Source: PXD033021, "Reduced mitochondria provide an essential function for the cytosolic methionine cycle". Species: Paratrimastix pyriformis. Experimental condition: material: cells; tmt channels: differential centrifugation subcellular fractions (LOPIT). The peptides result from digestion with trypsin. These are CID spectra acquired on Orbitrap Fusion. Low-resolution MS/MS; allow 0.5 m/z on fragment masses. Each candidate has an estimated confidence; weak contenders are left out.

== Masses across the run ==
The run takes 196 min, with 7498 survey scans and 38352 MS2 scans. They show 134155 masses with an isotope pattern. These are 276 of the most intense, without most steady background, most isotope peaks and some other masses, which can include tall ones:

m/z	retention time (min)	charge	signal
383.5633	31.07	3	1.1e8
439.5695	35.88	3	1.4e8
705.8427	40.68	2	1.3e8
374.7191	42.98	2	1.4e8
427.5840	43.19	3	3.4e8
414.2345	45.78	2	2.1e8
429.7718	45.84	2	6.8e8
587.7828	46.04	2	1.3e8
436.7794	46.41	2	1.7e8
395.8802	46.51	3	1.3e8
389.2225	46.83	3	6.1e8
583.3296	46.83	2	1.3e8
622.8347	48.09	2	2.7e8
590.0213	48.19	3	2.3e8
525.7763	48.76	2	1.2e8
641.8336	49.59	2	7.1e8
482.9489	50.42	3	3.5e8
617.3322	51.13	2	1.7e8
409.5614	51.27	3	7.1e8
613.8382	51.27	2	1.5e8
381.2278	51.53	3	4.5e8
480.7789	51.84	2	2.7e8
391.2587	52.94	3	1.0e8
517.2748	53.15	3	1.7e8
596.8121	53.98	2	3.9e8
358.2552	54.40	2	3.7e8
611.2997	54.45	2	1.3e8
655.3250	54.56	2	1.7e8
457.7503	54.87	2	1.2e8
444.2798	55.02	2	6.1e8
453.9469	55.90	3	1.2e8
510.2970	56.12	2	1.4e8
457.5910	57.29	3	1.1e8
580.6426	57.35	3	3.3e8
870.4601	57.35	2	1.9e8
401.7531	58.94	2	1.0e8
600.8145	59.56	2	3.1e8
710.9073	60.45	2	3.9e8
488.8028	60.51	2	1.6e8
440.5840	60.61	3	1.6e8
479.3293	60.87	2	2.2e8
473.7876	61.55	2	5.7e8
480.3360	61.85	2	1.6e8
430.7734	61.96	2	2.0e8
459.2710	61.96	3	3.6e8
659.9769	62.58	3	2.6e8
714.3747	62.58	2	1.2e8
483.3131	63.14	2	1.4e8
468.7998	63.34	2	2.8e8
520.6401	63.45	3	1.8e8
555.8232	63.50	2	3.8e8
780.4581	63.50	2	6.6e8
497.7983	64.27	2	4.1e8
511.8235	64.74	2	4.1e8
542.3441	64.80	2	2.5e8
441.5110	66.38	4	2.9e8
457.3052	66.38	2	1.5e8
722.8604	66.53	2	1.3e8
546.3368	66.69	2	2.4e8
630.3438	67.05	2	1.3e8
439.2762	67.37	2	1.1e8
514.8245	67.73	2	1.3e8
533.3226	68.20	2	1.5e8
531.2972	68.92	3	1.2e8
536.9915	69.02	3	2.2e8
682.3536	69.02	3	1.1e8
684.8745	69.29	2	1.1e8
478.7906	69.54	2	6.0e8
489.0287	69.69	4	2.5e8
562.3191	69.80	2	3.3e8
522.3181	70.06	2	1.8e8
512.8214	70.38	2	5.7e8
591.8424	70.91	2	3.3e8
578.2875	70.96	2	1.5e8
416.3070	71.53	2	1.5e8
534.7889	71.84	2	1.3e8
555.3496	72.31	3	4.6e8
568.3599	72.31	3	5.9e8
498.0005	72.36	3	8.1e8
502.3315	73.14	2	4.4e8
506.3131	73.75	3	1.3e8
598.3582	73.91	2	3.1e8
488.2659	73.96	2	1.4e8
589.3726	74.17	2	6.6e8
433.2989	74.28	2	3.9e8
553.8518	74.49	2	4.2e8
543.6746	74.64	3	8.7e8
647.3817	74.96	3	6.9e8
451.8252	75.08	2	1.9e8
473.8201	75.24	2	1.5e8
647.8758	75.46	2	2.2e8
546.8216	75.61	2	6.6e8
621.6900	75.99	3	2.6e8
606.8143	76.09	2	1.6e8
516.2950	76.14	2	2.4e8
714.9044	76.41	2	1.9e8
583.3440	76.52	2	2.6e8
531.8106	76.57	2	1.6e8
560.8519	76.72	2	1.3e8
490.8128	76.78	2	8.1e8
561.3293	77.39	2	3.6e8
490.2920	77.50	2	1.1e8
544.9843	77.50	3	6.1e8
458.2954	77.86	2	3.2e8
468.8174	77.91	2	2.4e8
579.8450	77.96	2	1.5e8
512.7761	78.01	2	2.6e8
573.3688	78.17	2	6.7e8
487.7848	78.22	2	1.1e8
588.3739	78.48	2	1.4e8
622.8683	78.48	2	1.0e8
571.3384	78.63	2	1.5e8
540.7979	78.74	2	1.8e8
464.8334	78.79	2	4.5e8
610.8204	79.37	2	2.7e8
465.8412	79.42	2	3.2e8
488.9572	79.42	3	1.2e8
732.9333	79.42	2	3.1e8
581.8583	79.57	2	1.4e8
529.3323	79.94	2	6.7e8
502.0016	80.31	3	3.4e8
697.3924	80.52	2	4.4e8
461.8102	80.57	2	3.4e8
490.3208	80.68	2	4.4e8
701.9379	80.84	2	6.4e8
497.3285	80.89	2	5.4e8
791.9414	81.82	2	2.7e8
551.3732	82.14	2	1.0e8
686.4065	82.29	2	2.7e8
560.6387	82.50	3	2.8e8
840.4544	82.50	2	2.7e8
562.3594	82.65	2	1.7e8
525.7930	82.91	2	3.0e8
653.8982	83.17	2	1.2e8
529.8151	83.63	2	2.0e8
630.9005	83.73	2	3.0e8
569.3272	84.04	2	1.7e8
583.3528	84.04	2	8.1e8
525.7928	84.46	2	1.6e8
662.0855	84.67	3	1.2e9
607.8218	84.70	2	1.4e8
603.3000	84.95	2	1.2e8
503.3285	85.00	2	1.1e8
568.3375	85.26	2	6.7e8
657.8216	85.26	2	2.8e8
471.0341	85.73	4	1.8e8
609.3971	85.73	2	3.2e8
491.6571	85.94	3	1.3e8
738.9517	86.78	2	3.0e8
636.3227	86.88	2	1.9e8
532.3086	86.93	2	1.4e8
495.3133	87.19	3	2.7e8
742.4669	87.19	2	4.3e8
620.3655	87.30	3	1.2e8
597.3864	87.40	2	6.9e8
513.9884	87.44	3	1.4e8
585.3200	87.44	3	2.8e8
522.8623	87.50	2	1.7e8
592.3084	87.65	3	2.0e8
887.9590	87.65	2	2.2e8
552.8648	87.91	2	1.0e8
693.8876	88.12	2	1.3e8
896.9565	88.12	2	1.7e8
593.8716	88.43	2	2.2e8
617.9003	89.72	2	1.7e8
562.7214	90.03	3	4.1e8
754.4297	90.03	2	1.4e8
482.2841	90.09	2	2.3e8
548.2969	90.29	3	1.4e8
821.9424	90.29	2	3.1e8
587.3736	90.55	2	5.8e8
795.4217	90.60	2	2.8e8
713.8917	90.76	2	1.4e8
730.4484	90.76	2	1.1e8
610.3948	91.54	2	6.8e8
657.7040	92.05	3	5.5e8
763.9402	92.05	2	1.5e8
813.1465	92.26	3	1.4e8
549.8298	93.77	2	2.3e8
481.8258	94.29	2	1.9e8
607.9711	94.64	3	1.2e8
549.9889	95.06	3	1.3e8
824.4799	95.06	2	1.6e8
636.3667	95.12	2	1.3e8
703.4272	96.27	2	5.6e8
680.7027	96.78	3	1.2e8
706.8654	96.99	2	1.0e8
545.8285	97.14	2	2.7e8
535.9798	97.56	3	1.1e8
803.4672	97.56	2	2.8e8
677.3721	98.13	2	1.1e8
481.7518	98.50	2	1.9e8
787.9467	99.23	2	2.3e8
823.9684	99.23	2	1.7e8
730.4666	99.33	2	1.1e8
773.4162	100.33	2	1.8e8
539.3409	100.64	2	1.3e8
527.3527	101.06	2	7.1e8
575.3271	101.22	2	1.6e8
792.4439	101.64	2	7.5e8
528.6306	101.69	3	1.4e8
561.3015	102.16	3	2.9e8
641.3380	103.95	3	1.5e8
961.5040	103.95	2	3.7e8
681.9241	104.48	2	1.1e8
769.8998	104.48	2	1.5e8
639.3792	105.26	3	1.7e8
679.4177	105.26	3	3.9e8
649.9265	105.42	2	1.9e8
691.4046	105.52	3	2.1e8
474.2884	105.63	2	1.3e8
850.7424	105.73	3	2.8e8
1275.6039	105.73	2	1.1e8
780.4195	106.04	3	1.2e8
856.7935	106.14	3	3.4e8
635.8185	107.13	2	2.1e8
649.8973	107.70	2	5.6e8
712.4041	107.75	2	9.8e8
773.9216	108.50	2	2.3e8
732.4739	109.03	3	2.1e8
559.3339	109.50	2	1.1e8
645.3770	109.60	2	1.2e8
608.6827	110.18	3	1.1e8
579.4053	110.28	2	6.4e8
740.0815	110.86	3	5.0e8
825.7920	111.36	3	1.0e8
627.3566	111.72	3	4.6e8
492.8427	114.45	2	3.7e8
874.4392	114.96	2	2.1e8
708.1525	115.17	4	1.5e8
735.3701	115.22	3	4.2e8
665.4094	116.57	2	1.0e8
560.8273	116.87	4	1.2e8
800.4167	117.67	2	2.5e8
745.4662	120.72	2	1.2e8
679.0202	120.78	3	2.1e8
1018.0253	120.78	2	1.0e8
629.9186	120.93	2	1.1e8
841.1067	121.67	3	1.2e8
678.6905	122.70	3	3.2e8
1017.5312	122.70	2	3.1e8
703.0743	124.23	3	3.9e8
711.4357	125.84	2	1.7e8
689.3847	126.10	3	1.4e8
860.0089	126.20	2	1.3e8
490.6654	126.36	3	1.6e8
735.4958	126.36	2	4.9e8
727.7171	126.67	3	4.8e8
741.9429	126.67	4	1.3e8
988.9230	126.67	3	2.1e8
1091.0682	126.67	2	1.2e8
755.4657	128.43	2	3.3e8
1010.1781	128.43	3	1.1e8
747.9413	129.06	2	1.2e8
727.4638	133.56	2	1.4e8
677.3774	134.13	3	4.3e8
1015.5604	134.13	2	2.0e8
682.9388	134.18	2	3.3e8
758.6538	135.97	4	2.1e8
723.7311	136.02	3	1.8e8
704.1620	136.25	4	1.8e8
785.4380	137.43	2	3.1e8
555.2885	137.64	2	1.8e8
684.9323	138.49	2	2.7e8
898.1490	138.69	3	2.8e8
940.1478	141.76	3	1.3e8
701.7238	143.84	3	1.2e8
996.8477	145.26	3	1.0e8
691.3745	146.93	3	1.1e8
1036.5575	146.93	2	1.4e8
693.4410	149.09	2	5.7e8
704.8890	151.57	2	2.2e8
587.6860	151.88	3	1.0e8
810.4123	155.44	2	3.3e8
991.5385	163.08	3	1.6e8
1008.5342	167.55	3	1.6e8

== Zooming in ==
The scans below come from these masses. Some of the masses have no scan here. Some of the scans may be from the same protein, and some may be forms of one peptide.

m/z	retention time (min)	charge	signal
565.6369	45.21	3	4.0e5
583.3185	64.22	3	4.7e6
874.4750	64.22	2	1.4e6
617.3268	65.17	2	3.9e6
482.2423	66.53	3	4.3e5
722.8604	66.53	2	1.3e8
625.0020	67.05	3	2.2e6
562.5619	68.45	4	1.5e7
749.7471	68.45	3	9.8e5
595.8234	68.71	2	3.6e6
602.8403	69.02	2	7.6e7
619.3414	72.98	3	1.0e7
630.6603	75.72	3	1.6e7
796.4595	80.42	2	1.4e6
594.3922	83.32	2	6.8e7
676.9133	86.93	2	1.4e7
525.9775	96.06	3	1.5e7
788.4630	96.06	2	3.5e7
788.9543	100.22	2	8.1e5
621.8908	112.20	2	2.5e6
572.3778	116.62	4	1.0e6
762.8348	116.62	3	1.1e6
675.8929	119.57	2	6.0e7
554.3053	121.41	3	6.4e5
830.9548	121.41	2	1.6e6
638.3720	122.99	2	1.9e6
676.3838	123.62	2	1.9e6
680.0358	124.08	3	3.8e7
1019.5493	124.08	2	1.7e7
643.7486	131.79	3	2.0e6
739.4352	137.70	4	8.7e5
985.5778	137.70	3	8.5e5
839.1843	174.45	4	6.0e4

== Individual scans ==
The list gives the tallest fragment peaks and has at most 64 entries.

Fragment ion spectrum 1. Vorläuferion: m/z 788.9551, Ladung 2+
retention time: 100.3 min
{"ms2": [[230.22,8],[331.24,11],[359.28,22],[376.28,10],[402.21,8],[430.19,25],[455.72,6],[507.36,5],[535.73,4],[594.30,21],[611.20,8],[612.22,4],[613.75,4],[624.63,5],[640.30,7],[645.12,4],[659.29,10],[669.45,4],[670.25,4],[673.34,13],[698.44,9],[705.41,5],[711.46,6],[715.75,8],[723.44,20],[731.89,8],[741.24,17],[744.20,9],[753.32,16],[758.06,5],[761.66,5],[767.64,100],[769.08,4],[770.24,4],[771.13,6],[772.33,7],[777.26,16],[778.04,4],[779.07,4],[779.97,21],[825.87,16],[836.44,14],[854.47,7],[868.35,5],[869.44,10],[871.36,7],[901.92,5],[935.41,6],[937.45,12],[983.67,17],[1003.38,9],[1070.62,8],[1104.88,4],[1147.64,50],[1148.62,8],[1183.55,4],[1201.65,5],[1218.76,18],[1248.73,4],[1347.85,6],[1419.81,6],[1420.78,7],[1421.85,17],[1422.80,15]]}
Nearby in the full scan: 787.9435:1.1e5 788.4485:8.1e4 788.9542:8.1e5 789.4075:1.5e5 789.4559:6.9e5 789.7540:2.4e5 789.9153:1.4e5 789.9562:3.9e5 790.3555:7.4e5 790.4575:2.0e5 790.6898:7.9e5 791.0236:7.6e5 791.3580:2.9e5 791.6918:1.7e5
Leading candidate: [TMT6plex]-EAPLTIQ[Deamidated]SMK[TMT6plex]
Assignment confidence: secure, 99%
Identified fragments: 376.28 y1 +K[TMT6plex]; 507.36 y2 +M; 594.30 y3 +S; 836.44 y5 +IQ[Deamidated]; 937.45 y6 +T; 1147.64 y8 +PL; 1218.76 y9 +A; 359.28 b1 +[TMT6plex]-E; 430.19 b2 +A; 640.30 b4 +PL; 741.24 b5 +T; 854.47 b6 +I; 983.67 b7 +Q[Deamidated]; 1070.62 b8 +S; 705.41 y4-H2O; 1183.55 b9-H2O; 331.24 a1; 402.21 a2; 723.44 y4 or b5-H2O; 779.97 precursor-H2O(2+); 1148.62 y8 iso1

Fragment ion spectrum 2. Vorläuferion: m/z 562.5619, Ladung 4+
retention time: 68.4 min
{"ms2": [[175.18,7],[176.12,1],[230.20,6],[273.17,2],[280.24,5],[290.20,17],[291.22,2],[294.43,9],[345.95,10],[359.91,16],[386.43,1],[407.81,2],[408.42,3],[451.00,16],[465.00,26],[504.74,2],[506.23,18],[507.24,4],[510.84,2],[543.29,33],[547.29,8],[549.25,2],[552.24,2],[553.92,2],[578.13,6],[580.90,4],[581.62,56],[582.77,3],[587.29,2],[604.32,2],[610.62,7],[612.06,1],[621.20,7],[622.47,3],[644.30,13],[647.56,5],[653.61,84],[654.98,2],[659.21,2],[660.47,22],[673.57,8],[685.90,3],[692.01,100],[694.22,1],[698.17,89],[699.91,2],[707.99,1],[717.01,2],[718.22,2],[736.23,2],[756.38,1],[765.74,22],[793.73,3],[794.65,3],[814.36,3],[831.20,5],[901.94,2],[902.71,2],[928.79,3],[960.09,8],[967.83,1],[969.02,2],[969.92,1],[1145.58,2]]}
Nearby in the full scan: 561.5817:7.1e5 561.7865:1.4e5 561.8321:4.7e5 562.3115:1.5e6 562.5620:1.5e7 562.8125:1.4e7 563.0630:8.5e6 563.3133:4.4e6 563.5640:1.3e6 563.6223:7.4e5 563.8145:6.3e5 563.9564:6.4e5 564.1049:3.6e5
Leading candidate: [TMT6plex]-K[TMT6plex]MPLPEK[TMT6plex]DDSEDR
Assignment confidence: secure, 99%
Identified fragments: 175.18 y1 +R; 290.20 y2 +D; 506.23 y4 +SE; 621.20 y5 +D; 736.23 y6 +D; 547.29 y7(2+) +K[TMT6plex]; 660.47 y9(2+) +PE; 717.01 y10(2+) +L; 765.74 y11(2+) +P; 831.20 y12(2+) +M; 587.29 b1 +[TMT6plex]-K[TMT6plex]; 294.43 b1(2+); 928.79 b4 +MPL; 465.00 b4(2+); 578.13 b6(2+) +PE; 814.36 b8(2+) +K[TMT6plex]D; 543.29 b8(3+); 581.62 b9(3+) +D; 653.61 b11(3+) +SE; 692.01 b12(3+) +D; 273.17 y2-NH3; 359.91 b2(2+) or y6-H2O(2+); 507.24 y4 iso1

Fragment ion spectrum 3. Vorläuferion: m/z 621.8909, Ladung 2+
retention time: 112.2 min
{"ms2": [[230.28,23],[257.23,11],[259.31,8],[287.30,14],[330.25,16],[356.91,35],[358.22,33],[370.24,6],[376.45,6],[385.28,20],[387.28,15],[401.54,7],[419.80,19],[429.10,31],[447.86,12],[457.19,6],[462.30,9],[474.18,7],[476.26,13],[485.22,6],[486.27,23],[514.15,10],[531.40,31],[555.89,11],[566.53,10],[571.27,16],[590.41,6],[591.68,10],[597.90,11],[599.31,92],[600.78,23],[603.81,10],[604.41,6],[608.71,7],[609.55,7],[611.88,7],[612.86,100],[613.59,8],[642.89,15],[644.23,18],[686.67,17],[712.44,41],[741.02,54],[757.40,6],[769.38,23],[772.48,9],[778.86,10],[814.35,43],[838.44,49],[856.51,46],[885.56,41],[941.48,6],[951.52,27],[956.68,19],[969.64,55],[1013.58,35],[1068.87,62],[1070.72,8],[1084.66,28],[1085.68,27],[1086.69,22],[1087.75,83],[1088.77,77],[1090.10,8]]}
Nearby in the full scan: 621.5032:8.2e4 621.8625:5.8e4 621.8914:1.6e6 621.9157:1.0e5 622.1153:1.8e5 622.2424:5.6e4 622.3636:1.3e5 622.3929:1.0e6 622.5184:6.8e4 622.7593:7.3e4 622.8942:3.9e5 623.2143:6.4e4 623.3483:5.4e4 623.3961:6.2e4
Leading candidate: [TMT6plex]-GAAGLLGSLVR
Assignment confidence: secure, 99%
Identified fragments: 387.28 y3 +LVR; 474.18 y4 +S; 531.40 y5 +G; 644.23 y6 +L; 757.40 y7 +L; 814.35 y8 +G; 885.56 y9 +A; 956.68 y10 +A; 287.30 b1 +[TMT6plex]-G; 358.22 b2 +A; 429.10 b3 +A; 486.27 b4 +G; 599.31 b5 +L; 712.44 b6 +L; 769.38 b7 +G; 856.51 b8 +S; 969.64 b9 +L; 1068.87 b10 +V; 457.19 y4-NH3; 838.44 b8-H2O; 951.52 b9-H2O; 259.31 a1; 330.25 a2; 941.48 a9; 257.23 y2-NH3 or y5-H2O(2+); 612.86 precursor-H2O(2+)

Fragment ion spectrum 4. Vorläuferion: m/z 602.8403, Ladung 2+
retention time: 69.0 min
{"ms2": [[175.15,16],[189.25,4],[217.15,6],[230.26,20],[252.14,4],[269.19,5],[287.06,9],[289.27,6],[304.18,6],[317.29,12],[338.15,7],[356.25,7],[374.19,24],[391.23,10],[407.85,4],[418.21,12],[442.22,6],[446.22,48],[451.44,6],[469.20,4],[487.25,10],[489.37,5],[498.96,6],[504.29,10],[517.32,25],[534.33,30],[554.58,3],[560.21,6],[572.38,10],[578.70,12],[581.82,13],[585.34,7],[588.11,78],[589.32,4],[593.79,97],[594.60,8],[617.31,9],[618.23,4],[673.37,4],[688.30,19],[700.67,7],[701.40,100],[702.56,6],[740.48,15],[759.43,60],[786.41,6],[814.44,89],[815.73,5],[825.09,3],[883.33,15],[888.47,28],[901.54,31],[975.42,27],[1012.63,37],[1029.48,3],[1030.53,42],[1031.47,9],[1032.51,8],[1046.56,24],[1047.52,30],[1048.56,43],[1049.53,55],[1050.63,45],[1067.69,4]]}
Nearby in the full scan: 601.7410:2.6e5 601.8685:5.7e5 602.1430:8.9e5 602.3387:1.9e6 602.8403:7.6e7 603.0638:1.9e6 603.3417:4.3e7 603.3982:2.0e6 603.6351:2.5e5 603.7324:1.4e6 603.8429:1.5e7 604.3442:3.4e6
Leading candidate: [TMT6plex]-SEAALLSER
Assignment confidence: secure, 99%
Identified fragments: 175.15 y1 +R; 304.18 y2 +E; 391.23 y3 +S; 504.29 y4 +L; 617.31 y5 +L; 688.30 y6 +A; 759.43 y7 +A; 888.47 y8 +E; 317.29 b1 +[TMT6plex]-S; 446.22 b2 +E; 517.32 b3 +A; 701.40 b5 +AL; 814.44 b6 +L; 901.54 b7 +S; 1030.53 b8 +E; 287.06 y2-NH3; 374.19 y3-NH3; 487.25 y4-NH3; 1012.63 b8-H2O; 289.27 a1; 418.21 a2; 489.37 a3; 673.37 a5; 593.79 precursor-H2O(2+); 618.23 y5 iso1; 702.56 b5 iso1; 1031.47 b8 iso1

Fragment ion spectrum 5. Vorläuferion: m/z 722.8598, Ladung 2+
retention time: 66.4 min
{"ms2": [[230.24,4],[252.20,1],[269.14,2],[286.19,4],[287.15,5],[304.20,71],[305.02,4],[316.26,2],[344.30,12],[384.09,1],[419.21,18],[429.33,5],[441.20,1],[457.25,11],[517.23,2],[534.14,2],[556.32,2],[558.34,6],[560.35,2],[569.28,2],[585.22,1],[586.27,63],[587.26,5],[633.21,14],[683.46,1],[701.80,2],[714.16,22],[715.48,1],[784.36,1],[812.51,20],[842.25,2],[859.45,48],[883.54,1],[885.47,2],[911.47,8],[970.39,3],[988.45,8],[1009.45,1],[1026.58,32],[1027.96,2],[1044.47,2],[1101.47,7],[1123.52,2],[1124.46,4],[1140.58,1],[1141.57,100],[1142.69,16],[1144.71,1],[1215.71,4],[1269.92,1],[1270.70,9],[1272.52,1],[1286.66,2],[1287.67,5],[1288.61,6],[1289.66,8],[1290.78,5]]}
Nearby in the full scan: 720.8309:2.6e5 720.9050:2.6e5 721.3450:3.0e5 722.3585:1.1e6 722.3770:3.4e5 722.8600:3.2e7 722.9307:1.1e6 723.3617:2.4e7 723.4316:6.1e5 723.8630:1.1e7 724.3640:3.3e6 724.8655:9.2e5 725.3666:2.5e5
Leading candidate: [TMT6plex]-NLEPEVDDER
Assignment confidence: secure, 99%
Identified fragments: 304.20 y2 +ER; 419.21 y3 +D; 633.21 y5 +VD; 859.45 y7 +PE; 988.45 y8 +E; 1101.47 y9 +L; 344.30 b1 +[TMT6plex]-N; 457.25 b2 +L; 586.27 b3 +E; 812.51 b5 +PE; 911.47 b6 +V; 1026.58 b7 +D; 1141.57 b8 +D; 1270.70 b9 +E; 286.19 y2-H2O; 287.15 y2-NH3; 842.25 y7-NH3; 970.39 y8-H2O; 1124.46 b8-NH3; 429.33 a2; 558.34 a3; 714.16 precursor-H2O(2+); 587.26 b3 iso1; 1142.69 b8 iso1

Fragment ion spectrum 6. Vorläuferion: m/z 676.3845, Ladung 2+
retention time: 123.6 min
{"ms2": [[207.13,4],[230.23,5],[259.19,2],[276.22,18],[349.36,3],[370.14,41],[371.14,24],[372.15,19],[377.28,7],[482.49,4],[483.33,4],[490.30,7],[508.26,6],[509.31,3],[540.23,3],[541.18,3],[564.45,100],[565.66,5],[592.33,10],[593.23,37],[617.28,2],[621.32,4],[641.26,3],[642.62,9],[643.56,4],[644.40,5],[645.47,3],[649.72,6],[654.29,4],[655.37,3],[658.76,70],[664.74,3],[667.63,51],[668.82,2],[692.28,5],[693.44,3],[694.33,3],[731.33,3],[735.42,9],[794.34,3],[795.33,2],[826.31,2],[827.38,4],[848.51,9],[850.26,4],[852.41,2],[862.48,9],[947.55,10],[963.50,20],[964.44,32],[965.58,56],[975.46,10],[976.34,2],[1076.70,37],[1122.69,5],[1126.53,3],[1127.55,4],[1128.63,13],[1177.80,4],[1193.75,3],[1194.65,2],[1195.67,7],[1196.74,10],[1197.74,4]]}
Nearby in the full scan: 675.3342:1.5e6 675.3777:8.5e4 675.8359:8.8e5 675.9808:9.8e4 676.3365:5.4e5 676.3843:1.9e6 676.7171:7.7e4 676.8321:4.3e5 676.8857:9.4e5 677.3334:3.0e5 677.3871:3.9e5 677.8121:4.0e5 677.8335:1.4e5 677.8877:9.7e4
Leading candidate: [TMT6plex]-FIMNLVQ[Deamidated]TR
Assignment confidence: secure, 99%
Identified fragments: 276.22 y2 +TR; 617.28 y5 +LVQ[Deamidated]; 731.33 y6 +N; 862.48 y7 +M; 975.46 y8 +I; 377.28 b1 +[TMT6plex]-F; 490.30 b2 +I; 621.32 b3 +M; 735.42 b4 +N; 848.51 b5 +L; 947.55 b6 +V; 1076.70 b7 +Q[Deamidated]; 1177.80 b8 +T; 259.19 y2-NH3; 349.36 a1; 593.23 a3; 667.63 precursor-H2O(2+); 976.34 y8 iso1

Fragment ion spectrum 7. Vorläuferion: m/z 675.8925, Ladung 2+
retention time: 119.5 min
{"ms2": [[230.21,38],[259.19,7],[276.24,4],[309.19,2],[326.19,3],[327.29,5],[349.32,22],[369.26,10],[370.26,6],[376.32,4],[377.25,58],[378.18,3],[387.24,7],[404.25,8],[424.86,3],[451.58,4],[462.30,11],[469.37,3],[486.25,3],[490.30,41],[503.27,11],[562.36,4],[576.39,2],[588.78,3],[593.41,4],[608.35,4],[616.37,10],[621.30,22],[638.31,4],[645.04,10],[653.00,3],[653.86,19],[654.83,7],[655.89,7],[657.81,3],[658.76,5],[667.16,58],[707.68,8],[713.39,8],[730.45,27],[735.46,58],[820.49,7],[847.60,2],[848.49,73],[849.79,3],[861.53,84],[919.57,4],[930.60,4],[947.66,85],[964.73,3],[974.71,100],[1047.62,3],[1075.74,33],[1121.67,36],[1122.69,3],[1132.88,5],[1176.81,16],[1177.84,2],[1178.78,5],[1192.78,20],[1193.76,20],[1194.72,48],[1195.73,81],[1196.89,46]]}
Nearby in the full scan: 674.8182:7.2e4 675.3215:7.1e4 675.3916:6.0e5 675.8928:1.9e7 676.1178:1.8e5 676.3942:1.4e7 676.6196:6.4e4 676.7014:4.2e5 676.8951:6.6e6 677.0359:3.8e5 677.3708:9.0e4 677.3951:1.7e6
Against scan 6, the neutral mass is about 0.98 Da lighter. Recurring here: scan 6's b1, b2, b3, b4, b5, b6 and y2.
Leading candidate: [TMT6plex]-FIMNLVQTR
Assignment confidence: secure, 99%
Identified fragments: 276.24 y2 +TR; 404.25 y3 +Q; 503.27 y4 +V; 616.37 y5 +L; 730.45 y6 +N; 861.53 y7 +M; 974.71 y8 +I; 377.25 b1 +[TMT6plex]-F; 490.30 b2 +I; 621.30 b3 +M; 735.46 b4 +N; 848.49 b5 +L; 947.66 b6 +V; 1075.74 b7 +Q; 1176.81 b8 +T; 259.19 y2-NH3; 387.24 y3-NH3; 486.25 y4-NH3; 713.39 y6-NH3; 930.60 b6-NH3; 349.32 a1; 462.30 a2; 593.41 a3; 820.49 a5; 919.57 a6; 1047.62 a7; 667.16 precursor-H2O(2+); 378.18 b1 iso1; 1177.84 b8 iso1

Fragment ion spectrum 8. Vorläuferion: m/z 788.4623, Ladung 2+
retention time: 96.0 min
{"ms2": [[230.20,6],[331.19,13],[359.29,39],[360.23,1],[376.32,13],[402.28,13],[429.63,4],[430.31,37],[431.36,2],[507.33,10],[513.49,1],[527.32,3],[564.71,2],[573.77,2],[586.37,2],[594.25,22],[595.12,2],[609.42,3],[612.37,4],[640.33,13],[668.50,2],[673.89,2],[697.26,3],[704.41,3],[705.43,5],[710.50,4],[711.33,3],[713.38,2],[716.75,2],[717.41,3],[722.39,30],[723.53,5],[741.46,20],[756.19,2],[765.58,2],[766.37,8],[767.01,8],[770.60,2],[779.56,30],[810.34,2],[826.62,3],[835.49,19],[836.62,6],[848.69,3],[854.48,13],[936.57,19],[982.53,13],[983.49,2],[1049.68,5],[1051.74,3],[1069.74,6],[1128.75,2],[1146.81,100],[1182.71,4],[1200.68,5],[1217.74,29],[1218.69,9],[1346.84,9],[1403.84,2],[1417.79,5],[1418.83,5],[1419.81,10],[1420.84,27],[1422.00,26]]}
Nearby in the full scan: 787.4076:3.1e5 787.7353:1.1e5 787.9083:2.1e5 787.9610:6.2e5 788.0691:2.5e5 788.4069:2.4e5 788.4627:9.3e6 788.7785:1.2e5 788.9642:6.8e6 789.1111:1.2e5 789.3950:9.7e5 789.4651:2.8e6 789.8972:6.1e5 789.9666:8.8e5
Compared with scan 1, this peptide measures about 0.99 Da lighter. Recurring here: that scan's b1, b2, b4, b5, b6, y1, y2 and y3.
Leading candidate: [TMT6plex]-EAPLTIQSMK[TMT6plex]
Assignment confidence: secure, 99%
Identified fragments: 376.32 y1 +K[TMT6plex]; 507.33 y2 +M; 594.25 y3 +S; 722.39 y4 +Q; 835.49 y5 +I; 936.57 y6 +T; 1049.68 y7 +L; 1146.81 y8 +P; 573.77 y8(2+); 1217.74 y9 +A; 609.42 y9(2+); 359.29 b1 +[TMT6plex]-E; 430.31 b2 +A; 527.32 b3 +P; 640.33 b4 +L; 741.46 b5 +T; 854.48 b6 +I; 982.53 b7 +Q; 1069.74 b8 +S; 704.41 y4-H2O; 705.43 y4-NH3; 1128.75 y8-H2O; 1051.74 b8-H2O; 1182.71 b9-H2O; 331.19 a1; 402.28 a2; 612.37 a4; 713.38 a5; 826.62 a6; 779.56 precursor-H2O(2+); 360.23 b1 iso1; 431.36 b2 iso1; 595.12 y3 iso1; 983.49 b7 iso1; 1218.69 y9 iso1

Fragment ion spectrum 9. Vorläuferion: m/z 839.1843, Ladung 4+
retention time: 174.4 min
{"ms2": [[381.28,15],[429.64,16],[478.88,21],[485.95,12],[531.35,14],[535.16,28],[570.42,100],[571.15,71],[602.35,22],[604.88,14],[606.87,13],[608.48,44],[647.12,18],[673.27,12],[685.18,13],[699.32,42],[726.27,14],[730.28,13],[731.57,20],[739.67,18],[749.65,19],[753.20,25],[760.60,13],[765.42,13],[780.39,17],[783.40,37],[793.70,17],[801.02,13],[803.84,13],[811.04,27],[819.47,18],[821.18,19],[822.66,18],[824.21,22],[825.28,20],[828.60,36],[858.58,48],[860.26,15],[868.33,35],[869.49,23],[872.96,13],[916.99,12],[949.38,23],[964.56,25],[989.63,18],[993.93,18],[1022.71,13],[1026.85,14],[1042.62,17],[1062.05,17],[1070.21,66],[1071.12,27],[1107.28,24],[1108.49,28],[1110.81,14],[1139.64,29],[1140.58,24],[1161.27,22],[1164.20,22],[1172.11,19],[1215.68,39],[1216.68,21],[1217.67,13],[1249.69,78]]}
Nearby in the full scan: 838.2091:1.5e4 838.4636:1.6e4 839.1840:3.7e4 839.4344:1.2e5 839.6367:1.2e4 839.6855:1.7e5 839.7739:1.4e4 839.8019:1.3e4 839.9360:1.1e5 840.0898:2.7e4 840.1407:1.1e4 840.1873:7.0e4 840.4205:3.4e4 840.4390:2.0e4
Leading candidate: [TMT6plex]-FPQQQPLFPFQFPYGYPPFVGPQQNR
Assignment confidence: probable, 90%
Identified fragments: 699.32 y6; 1042.62 y9 +PFV; 1139.64 y10 +P; 570.42 y10(2+); 1070.21 y18(2+); 602.35 b3 +[TMT6plex]-FPQ; 858.58 b5 +QQ; 1215.68 b8 +PLF; 608.48 b8(2+); 780.39 y7-H2O; 1140.58 y10 iso1; 1216.68 b8 iso1

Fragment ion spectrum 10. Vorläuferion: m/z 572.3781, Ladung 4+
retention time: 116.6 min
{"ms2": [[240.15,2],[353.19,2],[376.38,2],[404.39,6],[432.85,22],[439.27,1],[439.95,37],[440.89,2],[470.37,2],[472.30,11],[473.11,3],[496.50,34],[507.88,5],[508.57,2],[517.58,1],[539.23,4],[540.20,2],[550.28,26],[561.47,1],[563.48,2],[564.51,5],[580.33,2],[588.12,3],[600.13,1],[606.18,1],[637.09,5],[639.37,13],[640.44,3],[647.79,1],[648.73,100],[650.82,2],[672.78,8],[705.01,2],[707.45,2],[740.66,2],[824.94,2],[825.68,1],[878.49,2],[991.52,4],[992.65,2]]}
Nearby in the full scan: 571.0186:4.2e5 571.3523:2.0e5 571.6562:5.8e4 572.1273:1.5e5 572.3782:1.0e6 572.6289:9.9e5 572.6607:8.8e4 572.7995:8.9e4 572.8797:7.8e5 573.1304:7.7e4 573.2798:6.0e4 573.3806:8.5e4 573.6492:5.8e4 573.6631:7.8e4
Leading candidate: [TMT6plex]-AAPAVPAALPALAPIK[TMT6plex]K[TMT6plex]
Assignment confidence: secure, 99%
Identified fragments: 472.30 y4(2+); 507.88 y5(2+) +A; 564.51 y6(2+) +L; 648.73 y8(2+) +PA; 432.85 y8(3+); 550.28 y12(3+); 639.37 b5; 878.49 b8 +PAA; 439.95 b8(2+); 991.52 b9 +L; 496.50 b9(2+); 637.09 b12(2+) +PAL; 672.78 b13(2+) +A; 640.44 b5 iso1; 992.65 b9 iso1

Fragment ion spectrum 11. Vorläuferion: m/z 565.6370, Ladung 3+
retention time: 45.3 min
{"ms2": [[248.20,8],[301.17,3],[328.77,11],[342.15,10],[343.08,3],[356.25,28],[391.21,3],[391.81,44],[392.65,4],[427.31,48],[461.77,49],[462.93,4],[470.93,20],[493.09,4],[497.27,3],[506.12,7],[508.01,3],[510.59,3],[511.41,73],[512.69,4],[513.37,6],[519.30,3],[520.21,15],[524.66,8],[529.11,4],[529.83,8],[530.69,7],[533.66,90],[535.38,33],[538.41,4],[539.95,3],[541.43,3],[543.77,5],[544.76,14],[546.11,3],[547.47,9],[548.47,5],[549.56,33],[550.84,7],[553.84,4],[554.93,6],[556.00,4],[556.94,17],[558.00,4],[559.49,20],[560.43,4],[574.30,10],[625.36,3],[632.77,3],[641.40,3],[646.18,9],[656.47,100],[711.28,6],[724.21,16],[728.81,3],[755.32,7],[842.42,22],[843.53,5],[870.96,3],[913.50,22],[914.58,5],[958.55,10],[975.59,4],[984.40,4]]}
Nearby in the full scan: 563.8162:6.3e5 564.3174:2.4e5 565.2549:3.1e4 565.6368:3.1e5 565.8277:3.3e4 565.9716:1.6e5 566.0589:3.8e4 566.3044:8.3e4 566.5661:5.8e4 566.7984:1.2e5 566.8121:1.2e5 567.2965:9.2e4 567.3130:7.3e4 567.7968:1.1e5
Leading candidate: [TMT6plex]-ALC[Carbamidomethyl]HAASVPQQQR
Assignment confidence: secure, 99%
Identified fragments: 656.47 y5; 328.77 y5(2+); 842.42 y7 +SV; 913.50 y8 +A; 641.40 y11(2+) +C[Carbamidomethyl]HA; 301.17 b1 +[TMT6plex]-A; 574.30 b3 +LC[Carbamidomethyl]; 356.25 b4(2+) +H; 391.81 b5(2+) +A; 427.31 b6(2+) +A; 470.93 b7(2+) +S; 520.21 b8(2+) +V; 461.77 b7-H2O(2+); 511.41 b8-H2O(2+); 843.53 y7 iso1; 914.58 y8 iso1

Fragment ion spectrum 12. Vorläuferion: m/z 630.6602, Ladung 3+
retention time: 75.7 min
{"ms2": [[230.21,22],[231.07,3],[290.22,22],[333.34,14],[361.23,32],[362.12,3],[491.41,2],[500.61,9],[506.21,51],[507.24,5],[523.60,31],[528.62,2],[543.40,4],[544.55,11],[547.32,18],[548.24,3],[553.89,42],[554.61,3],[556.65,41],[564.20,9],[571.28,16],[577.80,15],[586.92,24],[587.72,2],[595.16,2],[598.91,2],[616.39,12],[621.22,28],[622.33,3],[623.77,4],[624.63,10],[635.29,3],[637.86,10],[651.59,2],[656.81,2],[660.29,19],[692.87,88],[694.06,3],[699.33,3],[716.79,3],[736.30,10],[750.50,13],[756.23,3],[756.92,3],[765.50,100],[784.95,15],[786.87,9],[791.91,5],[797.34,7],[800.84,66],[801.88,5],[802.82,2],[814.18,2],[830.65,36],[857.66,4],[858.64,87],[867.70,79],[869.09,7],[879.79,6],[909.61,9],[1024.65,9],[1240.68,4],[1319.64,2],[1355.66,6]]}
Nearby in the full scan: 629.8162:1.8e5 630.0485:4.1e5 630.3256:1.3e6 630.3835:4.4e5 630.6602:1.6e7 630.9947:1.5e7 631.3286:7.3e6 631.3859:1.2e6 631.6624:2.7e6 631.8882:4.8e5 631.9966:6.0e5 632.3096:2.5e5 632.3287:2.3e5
Relative to scan 2, the neutral mass is about 357.26 Da lighter. The peaks in common include that scan's y2, y4, y5, y6, y7(2+), y9(2+), y10(2+) and y11(2+). Shifted by that mass, divided by the ion's charge: that scan's b4 to 571.28 (b3 here), b8(2+) to 635.29 (b7(2+) here).
Leading candidate: [TMT6plex]-MPLPEK[TMT6plex]DDSEDR
Assignment confidence: secure, 99%
Identified fragments: 290.22 y2 +DR; 506.21 y4 +SE; 621.22 y5 +D; 736.30 y6 +D; 547.32 y7(2+) +K[TMT6plex]; 1319.64 y9 +PE; 660.29 y9(2+); 716.79 y10(2+) +L; 765.50 y11(2+) +P; 361.23 b1 +[TMT6plex]-M; 571.28 b3 +PL; 797.34 b5 +PE; 577.80 b6(2+) +K[TMT6plex]; 635.29 b7(2+) +D; 692.87 b8(2+) +D; 800.84 b10(2+) +SE; 858.64 b11(2+) +D; 791.91 b10-H2O(2+); 333.34 a1; 543.40 a3; 624.63 precursor-H2O(3+); 362.12 b1 iso1; 507.24 y4 iso1; 622.33 y5 iso1

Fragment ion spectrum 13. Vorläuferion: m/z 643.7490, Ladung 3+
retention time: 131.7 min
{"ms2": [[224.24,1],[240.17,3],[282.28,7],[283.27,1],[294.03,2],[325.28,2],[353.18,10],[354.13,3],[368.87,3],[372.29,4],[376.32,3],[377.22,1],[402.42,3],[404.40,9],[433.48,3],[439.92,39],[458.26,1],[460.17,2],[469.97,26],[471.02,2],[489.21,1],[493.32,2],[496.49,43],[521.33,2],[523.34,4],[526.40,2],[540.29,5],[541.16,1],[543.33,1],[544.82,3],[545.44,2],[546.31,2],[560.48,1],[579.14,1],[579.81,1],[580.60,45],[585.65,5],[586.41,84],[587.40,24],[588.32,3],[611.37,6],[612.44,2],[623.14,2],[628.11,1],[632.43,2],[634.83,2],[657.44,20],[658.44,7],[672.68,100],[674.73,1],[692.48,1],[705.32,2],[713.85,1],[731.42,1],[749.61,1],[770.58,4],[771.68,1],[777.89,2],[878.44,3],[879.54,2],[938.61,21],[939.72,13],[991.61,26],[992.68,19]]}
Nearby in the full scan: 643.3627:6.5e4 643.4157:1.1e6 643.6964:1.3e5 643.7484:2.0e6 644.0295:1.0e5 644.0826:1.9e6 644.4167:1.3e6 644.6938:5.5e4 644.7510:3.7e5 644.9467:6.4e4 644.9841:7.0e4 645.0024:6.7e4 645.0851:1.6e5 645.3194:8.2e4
Relative to scan 10, the neutral mass is about 357.26 Da lighter. Recurring here: that scan's b8, b8(2+), b9, b9(2+) and b13(2+). Moved by the same mass, divided by the ion's charge: scan 10's y8(2+) to 469.97 (y7(2+) here).
Leading candidate: [TMT6plex]-AAPAVPAALPALAPIK[TMT6plex]
Assignment confidence: secure, 99%
Identified fragments: 376.32 y1 +K[TMT6plex]; 586.41 y3 +PI; 657.44 y4 +A; 770.58 y5 +L; 938.61 y7 +PA; 469.97 y7(2+); 372.29 b2 +[TMT6plex]-AA; 540.29 b4 +PA; 404.40 b7(2+) +VPA; 878.44 b8 +A; 439.92 b8(2+); 991.61 b9 +L; 496.49 b9(2+); 544.82 b10(2+) +P; 580.60 b11(2+) +A; 672.68 b13(2+) +LA; 611.37 a5; 377.22 y1 iso1; 541.16 b4 iso1; 587.40 y3 iso1; 658.44 y4 iso1; 771.68 y5 iso1; 879.54 b8 iso1; 939.72 y7 iso1; 992.68 b9 iso1

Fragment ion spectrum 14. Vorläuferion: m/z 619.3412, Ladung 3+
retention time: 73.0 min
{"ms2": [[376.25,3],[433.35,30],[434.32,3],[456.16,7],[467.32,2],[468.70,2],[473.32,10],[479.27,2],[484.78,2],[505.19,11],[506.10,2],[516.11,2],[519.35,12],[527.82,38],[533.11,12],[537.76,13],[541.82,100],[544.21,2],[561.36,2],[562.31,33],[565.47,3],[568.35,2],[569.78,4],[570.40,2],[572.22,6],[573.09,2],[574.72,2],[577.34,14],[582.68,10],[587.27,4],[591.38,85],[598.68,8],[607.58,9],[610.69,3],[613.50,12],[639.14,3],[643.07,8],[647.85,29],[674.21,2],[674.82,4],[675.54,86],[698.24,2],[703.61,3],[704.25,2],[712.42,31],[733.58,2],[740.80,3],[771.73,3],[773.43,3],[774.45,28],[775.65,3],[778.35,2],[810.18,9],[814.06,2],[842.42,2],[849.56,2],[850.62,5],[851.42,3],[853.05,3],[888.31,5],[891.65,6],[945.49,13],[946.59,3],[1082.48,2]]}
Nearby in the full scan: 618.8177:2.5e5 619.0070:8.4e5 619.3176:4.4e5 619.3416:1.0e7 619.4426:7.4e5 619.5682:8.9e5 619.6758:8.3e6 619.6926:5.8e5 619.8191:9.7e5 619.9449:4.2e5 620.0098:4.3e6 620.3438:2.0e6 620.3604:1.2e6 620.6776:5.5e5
Leading candidate: [TMT6plex]-AAAEAMNGHVLEGK[TMT6plex]
Assignment confidence: secure, 99%
Identified fragments: 376.25 y1 +K[TMT6plex]; 433.35 y2 +G; 562.31 y3 +E; 675.54 y4 +L; 484.78 y7(2+) +GHV; 607.58 y9(2+) +MN; 643.07 y10(2+) +A; 519.35 y13(3+) +AAE; 572.22 b4; 888.31 b7 +AMN; 945.49 b8 +G; 473.32 b8(2+); 591.38 b10(2+) +HV; 647.85 b11(2+) +L; 712.42 b12(2+) +E; 740.80 b13(2+) +G; 541.82 y8(2+) or b9(2+); 582.68 b10-H2O(2+) or b10-NH3(2+); 774.45 y5 or b6; 613.50 precursor-H2O(3+); 434.32 y2 iso1; 573.09 b4 iso1; 946.59 b8 iso1

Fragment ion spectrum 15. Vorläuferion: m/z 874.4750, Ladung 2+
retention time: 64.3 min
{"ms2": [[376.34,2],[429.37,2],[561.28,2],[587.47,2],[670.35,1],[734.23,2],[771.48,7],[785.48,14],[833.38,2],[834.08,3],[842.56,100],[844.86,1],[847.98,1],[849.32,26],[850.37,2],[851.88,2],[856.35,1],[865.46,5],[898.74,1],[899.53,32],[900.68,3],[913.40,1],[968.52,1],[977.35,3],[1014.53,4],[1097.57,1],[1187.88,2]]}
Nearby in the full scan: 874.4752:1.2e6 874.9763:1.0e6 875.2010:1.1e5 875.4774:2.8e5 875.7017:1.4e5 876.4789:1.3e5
Leading candidate: [TMT6plex]-AQSAM[Oxidation]N[Deamidated]GAPLGQK[TMT6plex]
Assignment confidence: secure, 98%
Identified fragments: 376.34 y1 +K[TMT6plex]; 771.48 y5; 842.56 y6 +A; 899.53 y7 +G; 1014.53 y8 +N[Deamidated]; 734.23 b5; 849.32 b6 +N[Deamidated]; 977.35 b8 +GA; 865.46 precursor-H2O(2+); 850.37 b6 iso1; 900.68 y7 iso1

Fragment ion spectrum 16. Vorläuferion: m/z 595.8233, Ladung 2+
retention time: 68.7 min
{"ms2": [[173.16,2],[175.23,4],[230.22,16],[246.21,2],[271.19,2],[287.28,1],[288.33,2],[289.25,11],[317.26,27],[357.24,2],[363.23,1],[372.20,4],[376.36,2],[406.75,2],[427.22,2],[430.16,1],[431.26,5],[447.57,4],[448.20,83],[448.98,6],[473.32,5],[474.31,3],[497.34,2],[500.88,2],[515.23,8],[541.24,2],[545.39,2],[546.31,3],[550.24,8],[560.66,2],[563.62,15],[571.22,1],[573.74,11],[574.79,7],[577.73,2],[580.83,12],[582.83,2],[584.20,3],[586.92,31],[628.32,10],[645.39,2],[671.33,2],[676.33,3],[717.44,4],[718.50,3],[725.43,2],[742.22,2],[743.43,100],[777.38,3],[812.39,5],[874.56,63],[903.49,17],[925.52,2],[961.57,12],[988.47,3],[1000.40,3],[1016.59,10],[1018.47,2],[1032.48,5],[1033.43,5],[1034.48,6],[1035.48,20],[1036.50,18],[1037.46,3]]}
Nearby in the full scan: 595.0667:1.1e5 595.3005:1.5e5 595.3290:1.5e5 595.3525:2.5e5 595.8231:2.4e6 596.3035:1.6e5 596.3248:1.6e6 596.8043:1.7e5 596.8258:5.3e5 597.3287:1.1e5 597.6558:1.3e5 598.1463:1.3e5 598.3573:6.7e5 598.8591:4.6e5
Leading candidate: [TMT6plex]-SPTLDC[Carbamidomethyl]IR
Assignment confidence: secure, 99%
Identified fragments: 175.23 y1 +R; 288.33 y2 +I; 448.20 y3 +C[Carbamidomethyl]; 676.33 y5 +LD; 777.38 y6 +T; 874.56 y7 +P; 317.26 b1 +[TMT6plex]-S; 515.23 b3 +PT; 628.32 b4 +L; 743.43 b5 +D; 903.49 b6 +C[Carbamidomethyl]; 1016.59 b7 +I; 271.19 y2-NH3; 431.26 y3-NH3; 545.39 y4-H2O; 546.31 y4-NH3; 497.34 b3-H2O; 725.43 b5-H2O; 289.25 a1; 586.92 precursor-H2O(2+)

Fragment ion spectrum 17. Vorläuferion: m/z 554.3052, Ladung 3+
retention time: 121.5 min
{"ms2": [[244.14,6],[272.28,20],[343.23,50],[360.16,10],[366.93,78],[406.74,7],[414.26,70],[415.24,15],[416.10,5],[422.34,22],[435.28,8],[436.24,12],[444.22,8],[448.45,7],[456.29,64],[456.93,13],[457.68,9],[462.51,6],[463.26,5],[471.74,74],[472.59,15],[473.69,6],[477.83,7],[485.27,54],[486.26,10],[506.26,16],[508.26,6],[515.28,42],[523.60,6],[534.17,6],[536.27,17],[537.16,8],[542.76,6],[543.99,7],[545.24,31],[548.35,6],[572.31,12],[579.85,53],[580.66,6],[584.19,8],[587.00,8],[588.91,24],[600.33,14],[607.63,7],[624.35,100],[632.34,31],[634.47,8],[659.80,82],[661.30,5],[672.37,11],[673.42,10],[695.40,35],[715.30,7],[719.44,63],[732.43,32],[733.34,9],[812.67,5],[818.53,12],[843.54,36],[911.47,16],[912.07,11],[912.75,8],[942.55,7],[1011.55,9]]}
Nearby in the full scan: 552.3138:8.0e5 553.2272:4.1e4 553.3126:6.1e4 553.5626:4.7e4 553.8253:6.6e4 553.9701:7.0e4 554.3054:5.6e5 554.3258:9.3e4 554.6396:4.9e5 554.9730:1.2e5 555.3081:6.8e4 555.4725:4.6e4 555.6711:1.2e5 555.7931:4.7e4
Leading candidate: [TMT6plex]-AWIDQVSFAAAPR
Assignment confidence: secure, 99%
Identified fragments: 272.28 y2 +PR; 343.23 y3 +A; 414.26 y4 +A; 485.27 y5 +A; 632.34 y6 +F; 719.44 y7 +S; 360.16 y7(2+); 818.53 y8 +V; 600.33 b3 +[TMT6plex]-AWI; 715.30 b4 +D; 843.54 b5 +Q; 422.34 b5(2+); 942.55 b6 +V; 471.74 b6(2+); 515.28 b7(2+) +S; 588.91 b8(2+) +F; 624.35 b9(2+) +A; 659.80 b10(2+) +A; 695.40 b11(2+) +A; 1011.55 b7-H2O; 506.26 b7-H2O(2+); 579.85 b8-H2O(2+); 572.31 a3; 548.35 precursor-H2O(3+); 415.24 y4 iso1; 486.26 y5 iso1

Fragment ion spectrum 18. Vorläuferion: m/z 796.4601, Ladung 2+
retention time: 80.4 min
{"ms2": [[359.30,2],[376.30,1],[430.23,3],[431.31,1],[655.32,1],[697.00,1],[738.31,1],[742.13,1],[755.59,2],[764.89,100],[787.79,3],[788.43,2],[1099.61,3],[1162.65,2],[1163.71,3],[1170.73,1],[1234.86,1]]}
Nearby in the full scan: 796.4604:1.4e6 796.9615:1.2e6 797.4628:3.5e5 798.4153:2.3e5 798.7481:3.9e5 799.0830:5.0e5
Against scan 8, the neutral mass is about 16.00 Da heavier. Recurring here: that scan's b2 and y1. Moved by the same mass: scan 8's y4 to 738.31.
Leading candidate: [TMT6plex]-EAPLTIQSM[Oxidation]K[TMT6plex]
Assignment confidence: probable, 90%
Identified fragments: 376.30 y1 +K[TMT6plex]; 738.31 y4 +QSM[Oxidation]; 430.23 b2 +[TMT6plex]-EA

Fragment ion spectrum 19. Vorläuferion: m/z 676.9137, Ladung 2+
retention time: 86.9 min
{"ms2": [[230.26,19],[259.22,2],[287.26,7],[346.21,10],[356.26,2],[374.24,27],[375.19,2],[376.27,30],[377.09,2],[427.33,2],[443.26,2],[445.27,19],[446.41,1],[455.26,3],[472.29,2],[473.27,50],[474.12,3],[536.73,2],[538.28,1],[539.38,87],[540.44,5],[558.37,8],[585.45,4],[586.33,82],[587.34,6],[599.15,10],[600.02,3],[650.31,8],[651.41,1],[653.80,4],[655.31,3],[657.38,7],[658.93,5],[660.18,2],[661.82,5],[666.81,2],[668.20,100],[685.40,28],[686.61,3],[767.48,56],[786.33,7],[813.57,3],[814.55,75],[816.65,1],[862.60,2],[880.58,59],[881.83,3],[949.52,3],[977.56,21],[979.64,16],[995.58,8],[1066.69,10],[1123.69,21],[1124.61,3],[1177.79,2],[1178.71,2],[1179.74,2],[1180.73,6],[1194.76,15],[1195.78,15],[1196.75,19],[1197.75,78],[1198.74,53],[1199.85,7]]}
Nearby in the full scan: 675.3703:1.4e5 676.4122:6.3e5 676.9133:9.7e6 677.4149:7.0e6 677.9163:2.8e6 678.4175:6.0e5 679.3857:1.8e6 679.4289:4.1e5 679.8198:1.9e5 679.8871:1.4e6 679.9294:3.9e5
Leading candidate: [TMT6plex]-GSVLVEYK[TMT6plex]
Assignment confidence: secure, 99%
Identified fragments: 376.27 y1 +K[TMT6plex]; 539.38 y2 +Y; 767.48 y4 +VE; 880.58 y5 +L; 979.64 y6 +V; 1066.69 y7 +S; 287.26 b1 +[TMT6plex]-G; 374.24 b2 +S; 473.27 b3 +V; 586.33 b4 +L; 685.40 b5 +V; 814.55 b6 +E; 977.56 b7 +Y; 650.31 y3-H2O; 356.26 b2-H2O; 455.26 b3-H2O; 259.22 a1; 346.21 a2; 445.27 a3; 558.37 a4; 657.38 a5; 949.52 a7; 668.20 precursor-H2O(2+); 375.19 b2 iso1; 377.09 y1 iso1; 474.12 b3 iso1; 540.44 y2 iso1; 587.34 b4 iso1

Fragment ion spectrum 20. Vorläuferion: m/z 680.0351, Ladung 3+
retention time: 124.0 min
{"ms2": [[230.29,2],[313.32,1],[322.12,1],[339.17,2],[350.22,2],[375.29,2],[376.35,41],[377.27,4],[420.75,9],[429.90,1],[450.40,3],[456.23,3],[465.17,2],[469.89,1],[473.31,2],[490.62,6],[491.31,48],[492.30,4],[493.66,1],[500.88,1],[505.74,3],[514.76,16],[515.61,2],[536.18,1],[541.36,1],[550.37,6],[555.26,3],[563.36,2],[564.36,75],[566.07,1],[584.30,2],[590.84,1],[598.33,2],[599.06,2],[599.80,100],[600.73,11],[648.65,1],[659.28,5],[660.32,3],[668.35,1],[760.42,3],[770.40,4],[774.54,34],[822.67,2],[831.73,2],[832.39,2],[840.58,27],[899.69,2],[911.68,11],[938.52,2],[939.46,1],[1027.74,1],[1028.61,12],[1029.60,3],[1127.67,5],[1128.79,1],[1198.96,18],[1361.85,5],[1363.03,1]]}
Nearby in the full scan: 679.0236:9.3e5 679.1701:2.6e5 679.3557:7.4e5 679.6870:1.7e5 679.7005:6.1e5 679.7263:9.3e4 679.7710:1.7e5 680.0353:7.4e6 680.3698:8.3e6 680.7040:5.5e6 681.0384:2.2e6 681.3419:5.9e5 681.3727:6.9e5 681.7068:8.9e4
Leading candidate: [TMT6plex]-LLQGEEEVAYWDK[TMT6plex]
Assignment confidence: secure, 99%
Identified fragments: 376.35 y1 +K[TMT6plex]; 491.31 y2 +D; 840.58 y4 +YW; 420.75 y4(2+); 911.68 y5 +A; 584.30 b3 +[TMT6plex]-LLQ; 770.40 b5 +GE; 899.69 b6 +E; 450.40 b6(2+); 1028.61 b7 +E; 514.76 b7(2+); 1127.67 b8 +V; 564.36 b8(2+); 1198.96 b9 +A; 599.80 b9(2+); 1361.85 b10 +Y; 774.54 b11(2+) +W; 473.31 y2-H2O; 377.27 y1 iso1; 492.30 y2 iso1; 1029.60 b7 iso1; 1128.79 b8 iso1; 1363.03 b10 iso1

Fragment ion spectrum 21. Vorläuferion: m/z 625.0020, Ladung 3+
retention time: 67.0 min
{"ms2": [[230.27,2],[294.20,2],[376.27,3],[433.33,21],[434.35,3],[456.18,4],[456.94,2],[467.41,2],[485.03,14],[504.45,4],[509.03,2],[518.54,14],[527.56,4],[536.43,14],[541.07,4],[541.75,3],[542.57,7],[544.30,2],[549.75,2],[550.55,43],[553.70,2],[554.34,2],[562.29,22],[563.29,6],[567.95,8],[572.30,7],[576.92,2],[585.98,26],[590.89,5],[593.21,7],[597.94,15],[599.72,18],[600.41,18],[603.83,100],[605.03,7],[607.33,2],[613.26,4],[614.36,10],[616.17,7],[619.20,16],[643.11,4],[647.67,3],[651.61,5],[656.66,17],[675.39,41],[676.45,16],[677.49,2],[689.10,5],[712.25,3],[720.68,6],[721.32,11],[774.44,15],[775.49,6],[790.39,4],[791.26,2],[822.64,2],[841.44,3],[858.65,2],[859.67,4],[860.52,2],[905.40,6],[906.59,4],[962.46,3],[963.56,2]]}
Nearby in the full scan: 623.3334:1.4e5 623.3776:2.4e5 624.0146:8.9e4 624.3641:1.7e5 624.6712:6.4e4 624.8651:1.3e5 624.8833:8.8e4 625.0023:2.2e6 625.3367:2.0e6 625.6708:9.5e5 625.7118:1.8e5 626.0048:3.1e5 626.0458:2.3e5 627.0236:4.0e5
Against scan 14, the neutral mass is about 16.98 Da heavier. Recurring here: scan 14's b4, y1, y2, y3, y4 and y7(2+). Moved by the same mass, divided by the ion's charge: scan 14's b7 to 905.40, b8 to 962.46, b10(2+) to 599.72, b11(2+) to 656.66, b12(2+) to 721.32.
Leading candidate: [TMT6plex]-AAAEAM[Oxidation]N[Deamidated]GHVLEGK[TMT6plex]
Assignment confidence: secure, 99%
Identified fragments: 376.27 y1 +K[TMT6plex]; 433.33 y2 +G; 562.29 y3 +E; 675.39 y4 +L; 774.44 y5 +V; 485.03 y7(2+) +GH; 572.30 b4; 790.39 b6 +AM[Oxidation]; 905.40 b7 +N[Deamidated]; 962.46 b8 +G; 550.55 b9(2+) +H; 599.72 b10(2+) +V; 656.66 b11(2+) +L; 721.32 b12(2+) +E; 619.20 precursor-H2O(3+); 434.35 y2 iso1; 563.29 y3 iso1; 676.45 y4 iso1; 775.49 y5 iso1; 791.26 b6 iso1; 906.59 b7 iso1; 963.56 b8 iso1

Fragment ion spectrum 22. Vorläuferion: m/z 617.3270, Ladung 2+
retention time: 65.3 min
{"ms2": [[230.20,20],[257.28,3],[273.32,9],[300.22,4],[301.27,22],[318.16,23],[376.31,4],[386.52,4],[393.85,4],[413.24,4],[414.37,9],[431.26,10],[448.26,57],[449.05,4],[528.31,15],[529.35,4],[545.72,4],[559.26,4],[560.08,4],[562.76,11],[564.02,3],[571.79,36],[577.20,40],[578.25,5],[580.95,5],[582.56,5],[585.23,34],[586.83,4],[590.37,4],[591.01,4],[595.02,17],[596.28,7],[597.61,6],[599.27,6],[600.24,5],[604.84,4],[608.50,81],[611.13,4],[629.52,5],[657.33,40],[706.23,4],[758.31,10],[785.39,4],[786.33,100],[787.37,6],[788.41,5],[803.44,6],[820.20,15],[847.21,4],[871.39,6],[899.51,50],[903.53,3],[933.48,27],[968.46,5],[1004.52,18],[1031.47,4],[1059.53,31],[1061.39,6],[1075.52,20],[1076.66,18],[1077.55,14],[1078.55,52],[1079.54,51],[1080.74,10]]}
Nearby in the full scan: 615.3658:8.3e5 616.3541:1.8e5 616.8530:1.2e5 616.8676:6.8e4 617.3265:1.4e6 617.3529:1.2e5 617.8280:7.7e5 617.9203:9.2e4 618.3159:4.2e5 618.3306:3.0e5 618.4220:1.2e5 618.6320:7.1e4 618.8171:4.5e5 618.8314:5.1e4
Leading candidate: [TMT6plex]-ALNEELC[Carbamidomethyl]R
Assignment confidence: secure, 99%
Identified fragments: 448.26 y3 +LC[Carbamidomethyl]R; 577.20 y4 +E; 706.23 y5 +E; 933.48 y7 +LN; 301.27 b1 +[TMT6plex]-A; 414.37 b2 +L; 528.31 b3 +N; 657.33 b4 +E; 786.33 b5 +E; 899.51 b6 +L; 1059.53 b7 +C[Carbamidomethyl]; 318.16 y2-NH3; 431.26 y3-NH3; 559.26 y4-H2O; 273.32 a1; 608.50 precursor-H2O(2+); 529.35 b3 iso1; 578.25 y4 iso1; 787.37 b5 iso1

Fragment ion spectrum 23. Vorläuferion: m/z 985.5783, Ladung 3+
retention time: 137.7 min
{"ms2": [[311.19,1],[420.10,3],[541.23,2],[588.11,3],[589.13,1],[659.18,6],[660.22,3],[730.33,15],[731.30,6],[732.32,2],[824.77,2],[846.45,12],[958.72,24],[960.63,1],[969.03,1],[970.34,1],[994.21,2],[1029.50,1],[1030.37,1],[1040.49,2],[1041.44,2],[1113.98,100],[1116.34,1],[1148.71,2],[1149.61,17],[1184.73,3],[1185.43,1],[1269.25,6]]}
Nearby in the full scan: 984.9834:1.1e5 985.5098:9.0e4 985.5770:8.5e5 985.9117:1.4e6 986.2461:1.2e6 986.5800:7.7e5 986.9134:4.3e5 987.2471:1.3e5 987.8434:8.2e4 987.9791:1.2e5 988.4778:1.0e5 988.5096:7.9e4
Leading candidate: [Acetyl]-M[Oxidation]ETPAAAPAAAPAVPAALPALAPIK[TMT6plex]K[TMT6plex]
Assignment confidence: probable, 90%
Identified fragments: 846.45 y3 +IK[TMT6plex]K[TMT6plex]; 1148.71 y20(2+); 1184.73 y21(2+) +A; 420.10 b3 +[Acetyl]-M[Oxidation]ET; 588.11 b5 +PA; 659.18 b6 +A; 730.33 b7 +A; 1040.49 b11; 589.13 b5 iso1; 660.22 b6 iso1; 731.30 b7 iso1

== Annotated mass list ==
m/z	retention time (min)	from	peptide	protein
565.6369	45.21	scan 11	[TMT6plex]-ALC[Carbamidomethyl]HAASVPQQQR	E3 ubiquitin-protein ligase listerin (A0ABQ8UU07)
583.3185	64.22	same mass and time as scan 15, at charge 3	[TMT6plex]-AQSAM[Oxidation]N[Deamidated]GAPLGQK[TMT6plex]	Polyadenylate-binding protein (A0ABQ8UML7)
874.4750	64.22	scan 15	[TMT6plex]-AQSAM[Oxidation]N[Deamidated]GAPLGQK[TMT6plex]	Polyadenylate-binding protein (A0ABQ8UML7)
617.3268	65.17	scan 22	[TMT6plex]-ALNEELC[Carbamidomethyl]R	E3 ubiquitin-protein ligase listerin (A0ABQ8UU07)
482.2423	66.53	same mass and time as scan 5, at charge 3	[TMT6plex]-NLEPEVDDER	Polyadenylate-binding protein (A0ABQ8UML7)
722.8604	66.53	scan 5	[TMT6plex]-NLEPEVDDER	Polyadenylate-binding protein (A0ABQ8UML7)
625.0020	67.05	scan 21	[TMT6plex]-AAAEAM[Oxidation]N[Deamidated]GHVLEGK[TMT6plex]	Polyadenylate-binding protein (A0ABQ8UML7)
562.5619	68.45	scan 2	[TMT6plex]-K[TMT6plex]MPLPEK[TMT6plex]DDSEDR	Lupus La protein (A0ABQ8UE43)
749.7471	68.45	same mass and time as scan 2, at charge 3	[TMT6plex]-K[TMT6plex]MPLPEK[TMT6plex]DDSEDR	Lupus La protein (A0ABQ8UE43)
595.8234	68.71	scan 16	[TMT6plex]-SPTLDC[Carbamidomethyl]IR	E3 ubiquitin-protein ligase listerin (A0ABQ8UU07)
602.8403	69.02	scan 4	[TMT6plex]-SEAALLSER	Polyadenylate-binding protein (A0ABQ8UML7)
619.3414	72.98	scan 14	[TMT6plex]-AAAEAMNGHVLEGK[TMT6plex]	Polyadenylate-binding protein (A0ABQ8UML7)
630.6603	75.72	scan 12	[TMT6plex]-MPLPEK[TMT6plex]DDSEDR	Lupus La protein (A0ABQ8UE43)
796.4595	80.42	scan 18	[TMT6plex]-EAPLTIQSM[Oxidation]K[TMT6plex]	Lupus La protein (A0ABQ8UE43)
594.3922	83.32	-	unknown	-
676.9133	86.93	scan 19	[TMT6plex]-GSVLVEYK[TMT6plex]	Lupus La protein (A0ABQ8UE43)
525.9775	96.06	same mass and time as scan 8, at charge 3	[TMT6plex]-EAPLTIQSMK[TMT6plex]	Lupus La protein (A0ABQ8UE43)
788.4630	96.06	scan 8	[TMT6plex]-EAPLTIQSMK[TMT6plex]	Lupus La protein (A0ABQ8UE43)
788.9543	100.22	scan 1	[TMT6plex]-EAPLTIQ[Deamidated]SMK[TMT6plex]	Lupus La protein (A0ABQ8UE43)
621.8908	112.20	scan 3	[TMT6plex]-GAAGLLGSLVR	E3 ubiquitin-protein ligase listerin (A0ABQ8UU07)
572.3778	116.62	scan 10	[TMT6plex]-AAPAVPAALPALAPIK[TMT6plex]K[TMT6plex]	Lupus La protein (A0ABQ8UE43)
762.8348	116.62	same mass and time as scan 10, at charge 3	[TMT6plex]-AAPAVPAALPALAPIK[TMT6plex]K[TMT6plex]	Lupus La protein (A0ABQ8UE43)
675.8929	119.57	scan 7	[TMT6plex]-FIMNLVQTR	Polyadenylate-binding protein (A0ABQ8UML7)
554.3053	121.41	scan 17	[TMT6plex]-AWIDQVSFAAAPR	E3 ubiquitin-protein ligase listerin (A0ABQ8UU07)
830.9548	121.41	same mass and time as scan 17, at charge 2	[TMT6plex]-AWIDQVSFAAAPR	E3 ubiquitin-protein ligase listerin (A0ABQ8UU07)
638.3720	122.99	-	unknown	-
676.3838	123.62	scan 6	[TMT6plex]-FIMNLVQ[Deamidated]TR	Polyadenylate-binding protein (A0ABQ8UML7)
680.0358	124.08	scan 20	[TMT6plex]-LLQGEEEVAYWDK[TMT6plex]	Lupus La protein (A0ABQ8UE43)
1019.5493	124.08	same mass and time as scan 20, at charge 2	[TMT6plex]-LLQGEEEVAYWDK[TMT6plex]	Lupus La protein (A0ABQ8UE43)
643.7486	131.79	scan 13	[TMT6plex]-AAPAVPAALPALAPIK[TMT6plex]	Lupus La protein (A0ABQ8UE43)
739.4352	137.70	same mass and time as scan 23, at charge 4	[Acetyl]-M[Oxidation]ETPAAAPAAAPAVPAALPALAPIK[TMT6plex]K[TMT6plex]	Lupus La protein (A0ABQ8UE43)
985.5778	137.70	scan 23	[Acetyl]-M[Oxidation]ETPAAAPAAAPAVPAALPALAPIK[TMT6plex]K[TMT6plex]	Lupus La protein (A0ABQ8UE43)
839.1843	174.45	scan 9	[TMT6plex]-FPQQQPLFPFQFPYGYPPFVGPQQNR	Polyadenylate-binding protein (A0ABQ8UML7)

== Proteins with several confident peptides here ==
- Scans 1, 2, 8, 10, 12, 13, 18, 19, 20 and 23: 8 peptides of Lupus La protein (PAPYR_6910, A0ABQ8UE43). These scans cover residues 1-26, 98-110, 152-159, 178-187 and 281-293 of its 333 residues.
- Scans 3, 11, 16, 17 and 22: 5 peptides of E3 ubiquitin-protein ligase listerin (PAPYR_2249, A0ABQ8UU07). These scans cover residues 182-192, 326-338, 444-451, 611-623 and 1484-1491 of its 1740 residues.
- Scans 4, 5, 6, 7, 9, 14, 15 and 21: 6 peptides of Polyadenylate-binding protein (PAPYR_3454, A0ABQ8UML7). These scans cover residues 768-781, 814-823, 864-876, 892-900, 935-960 and 1021-1029 of its 1102 residues.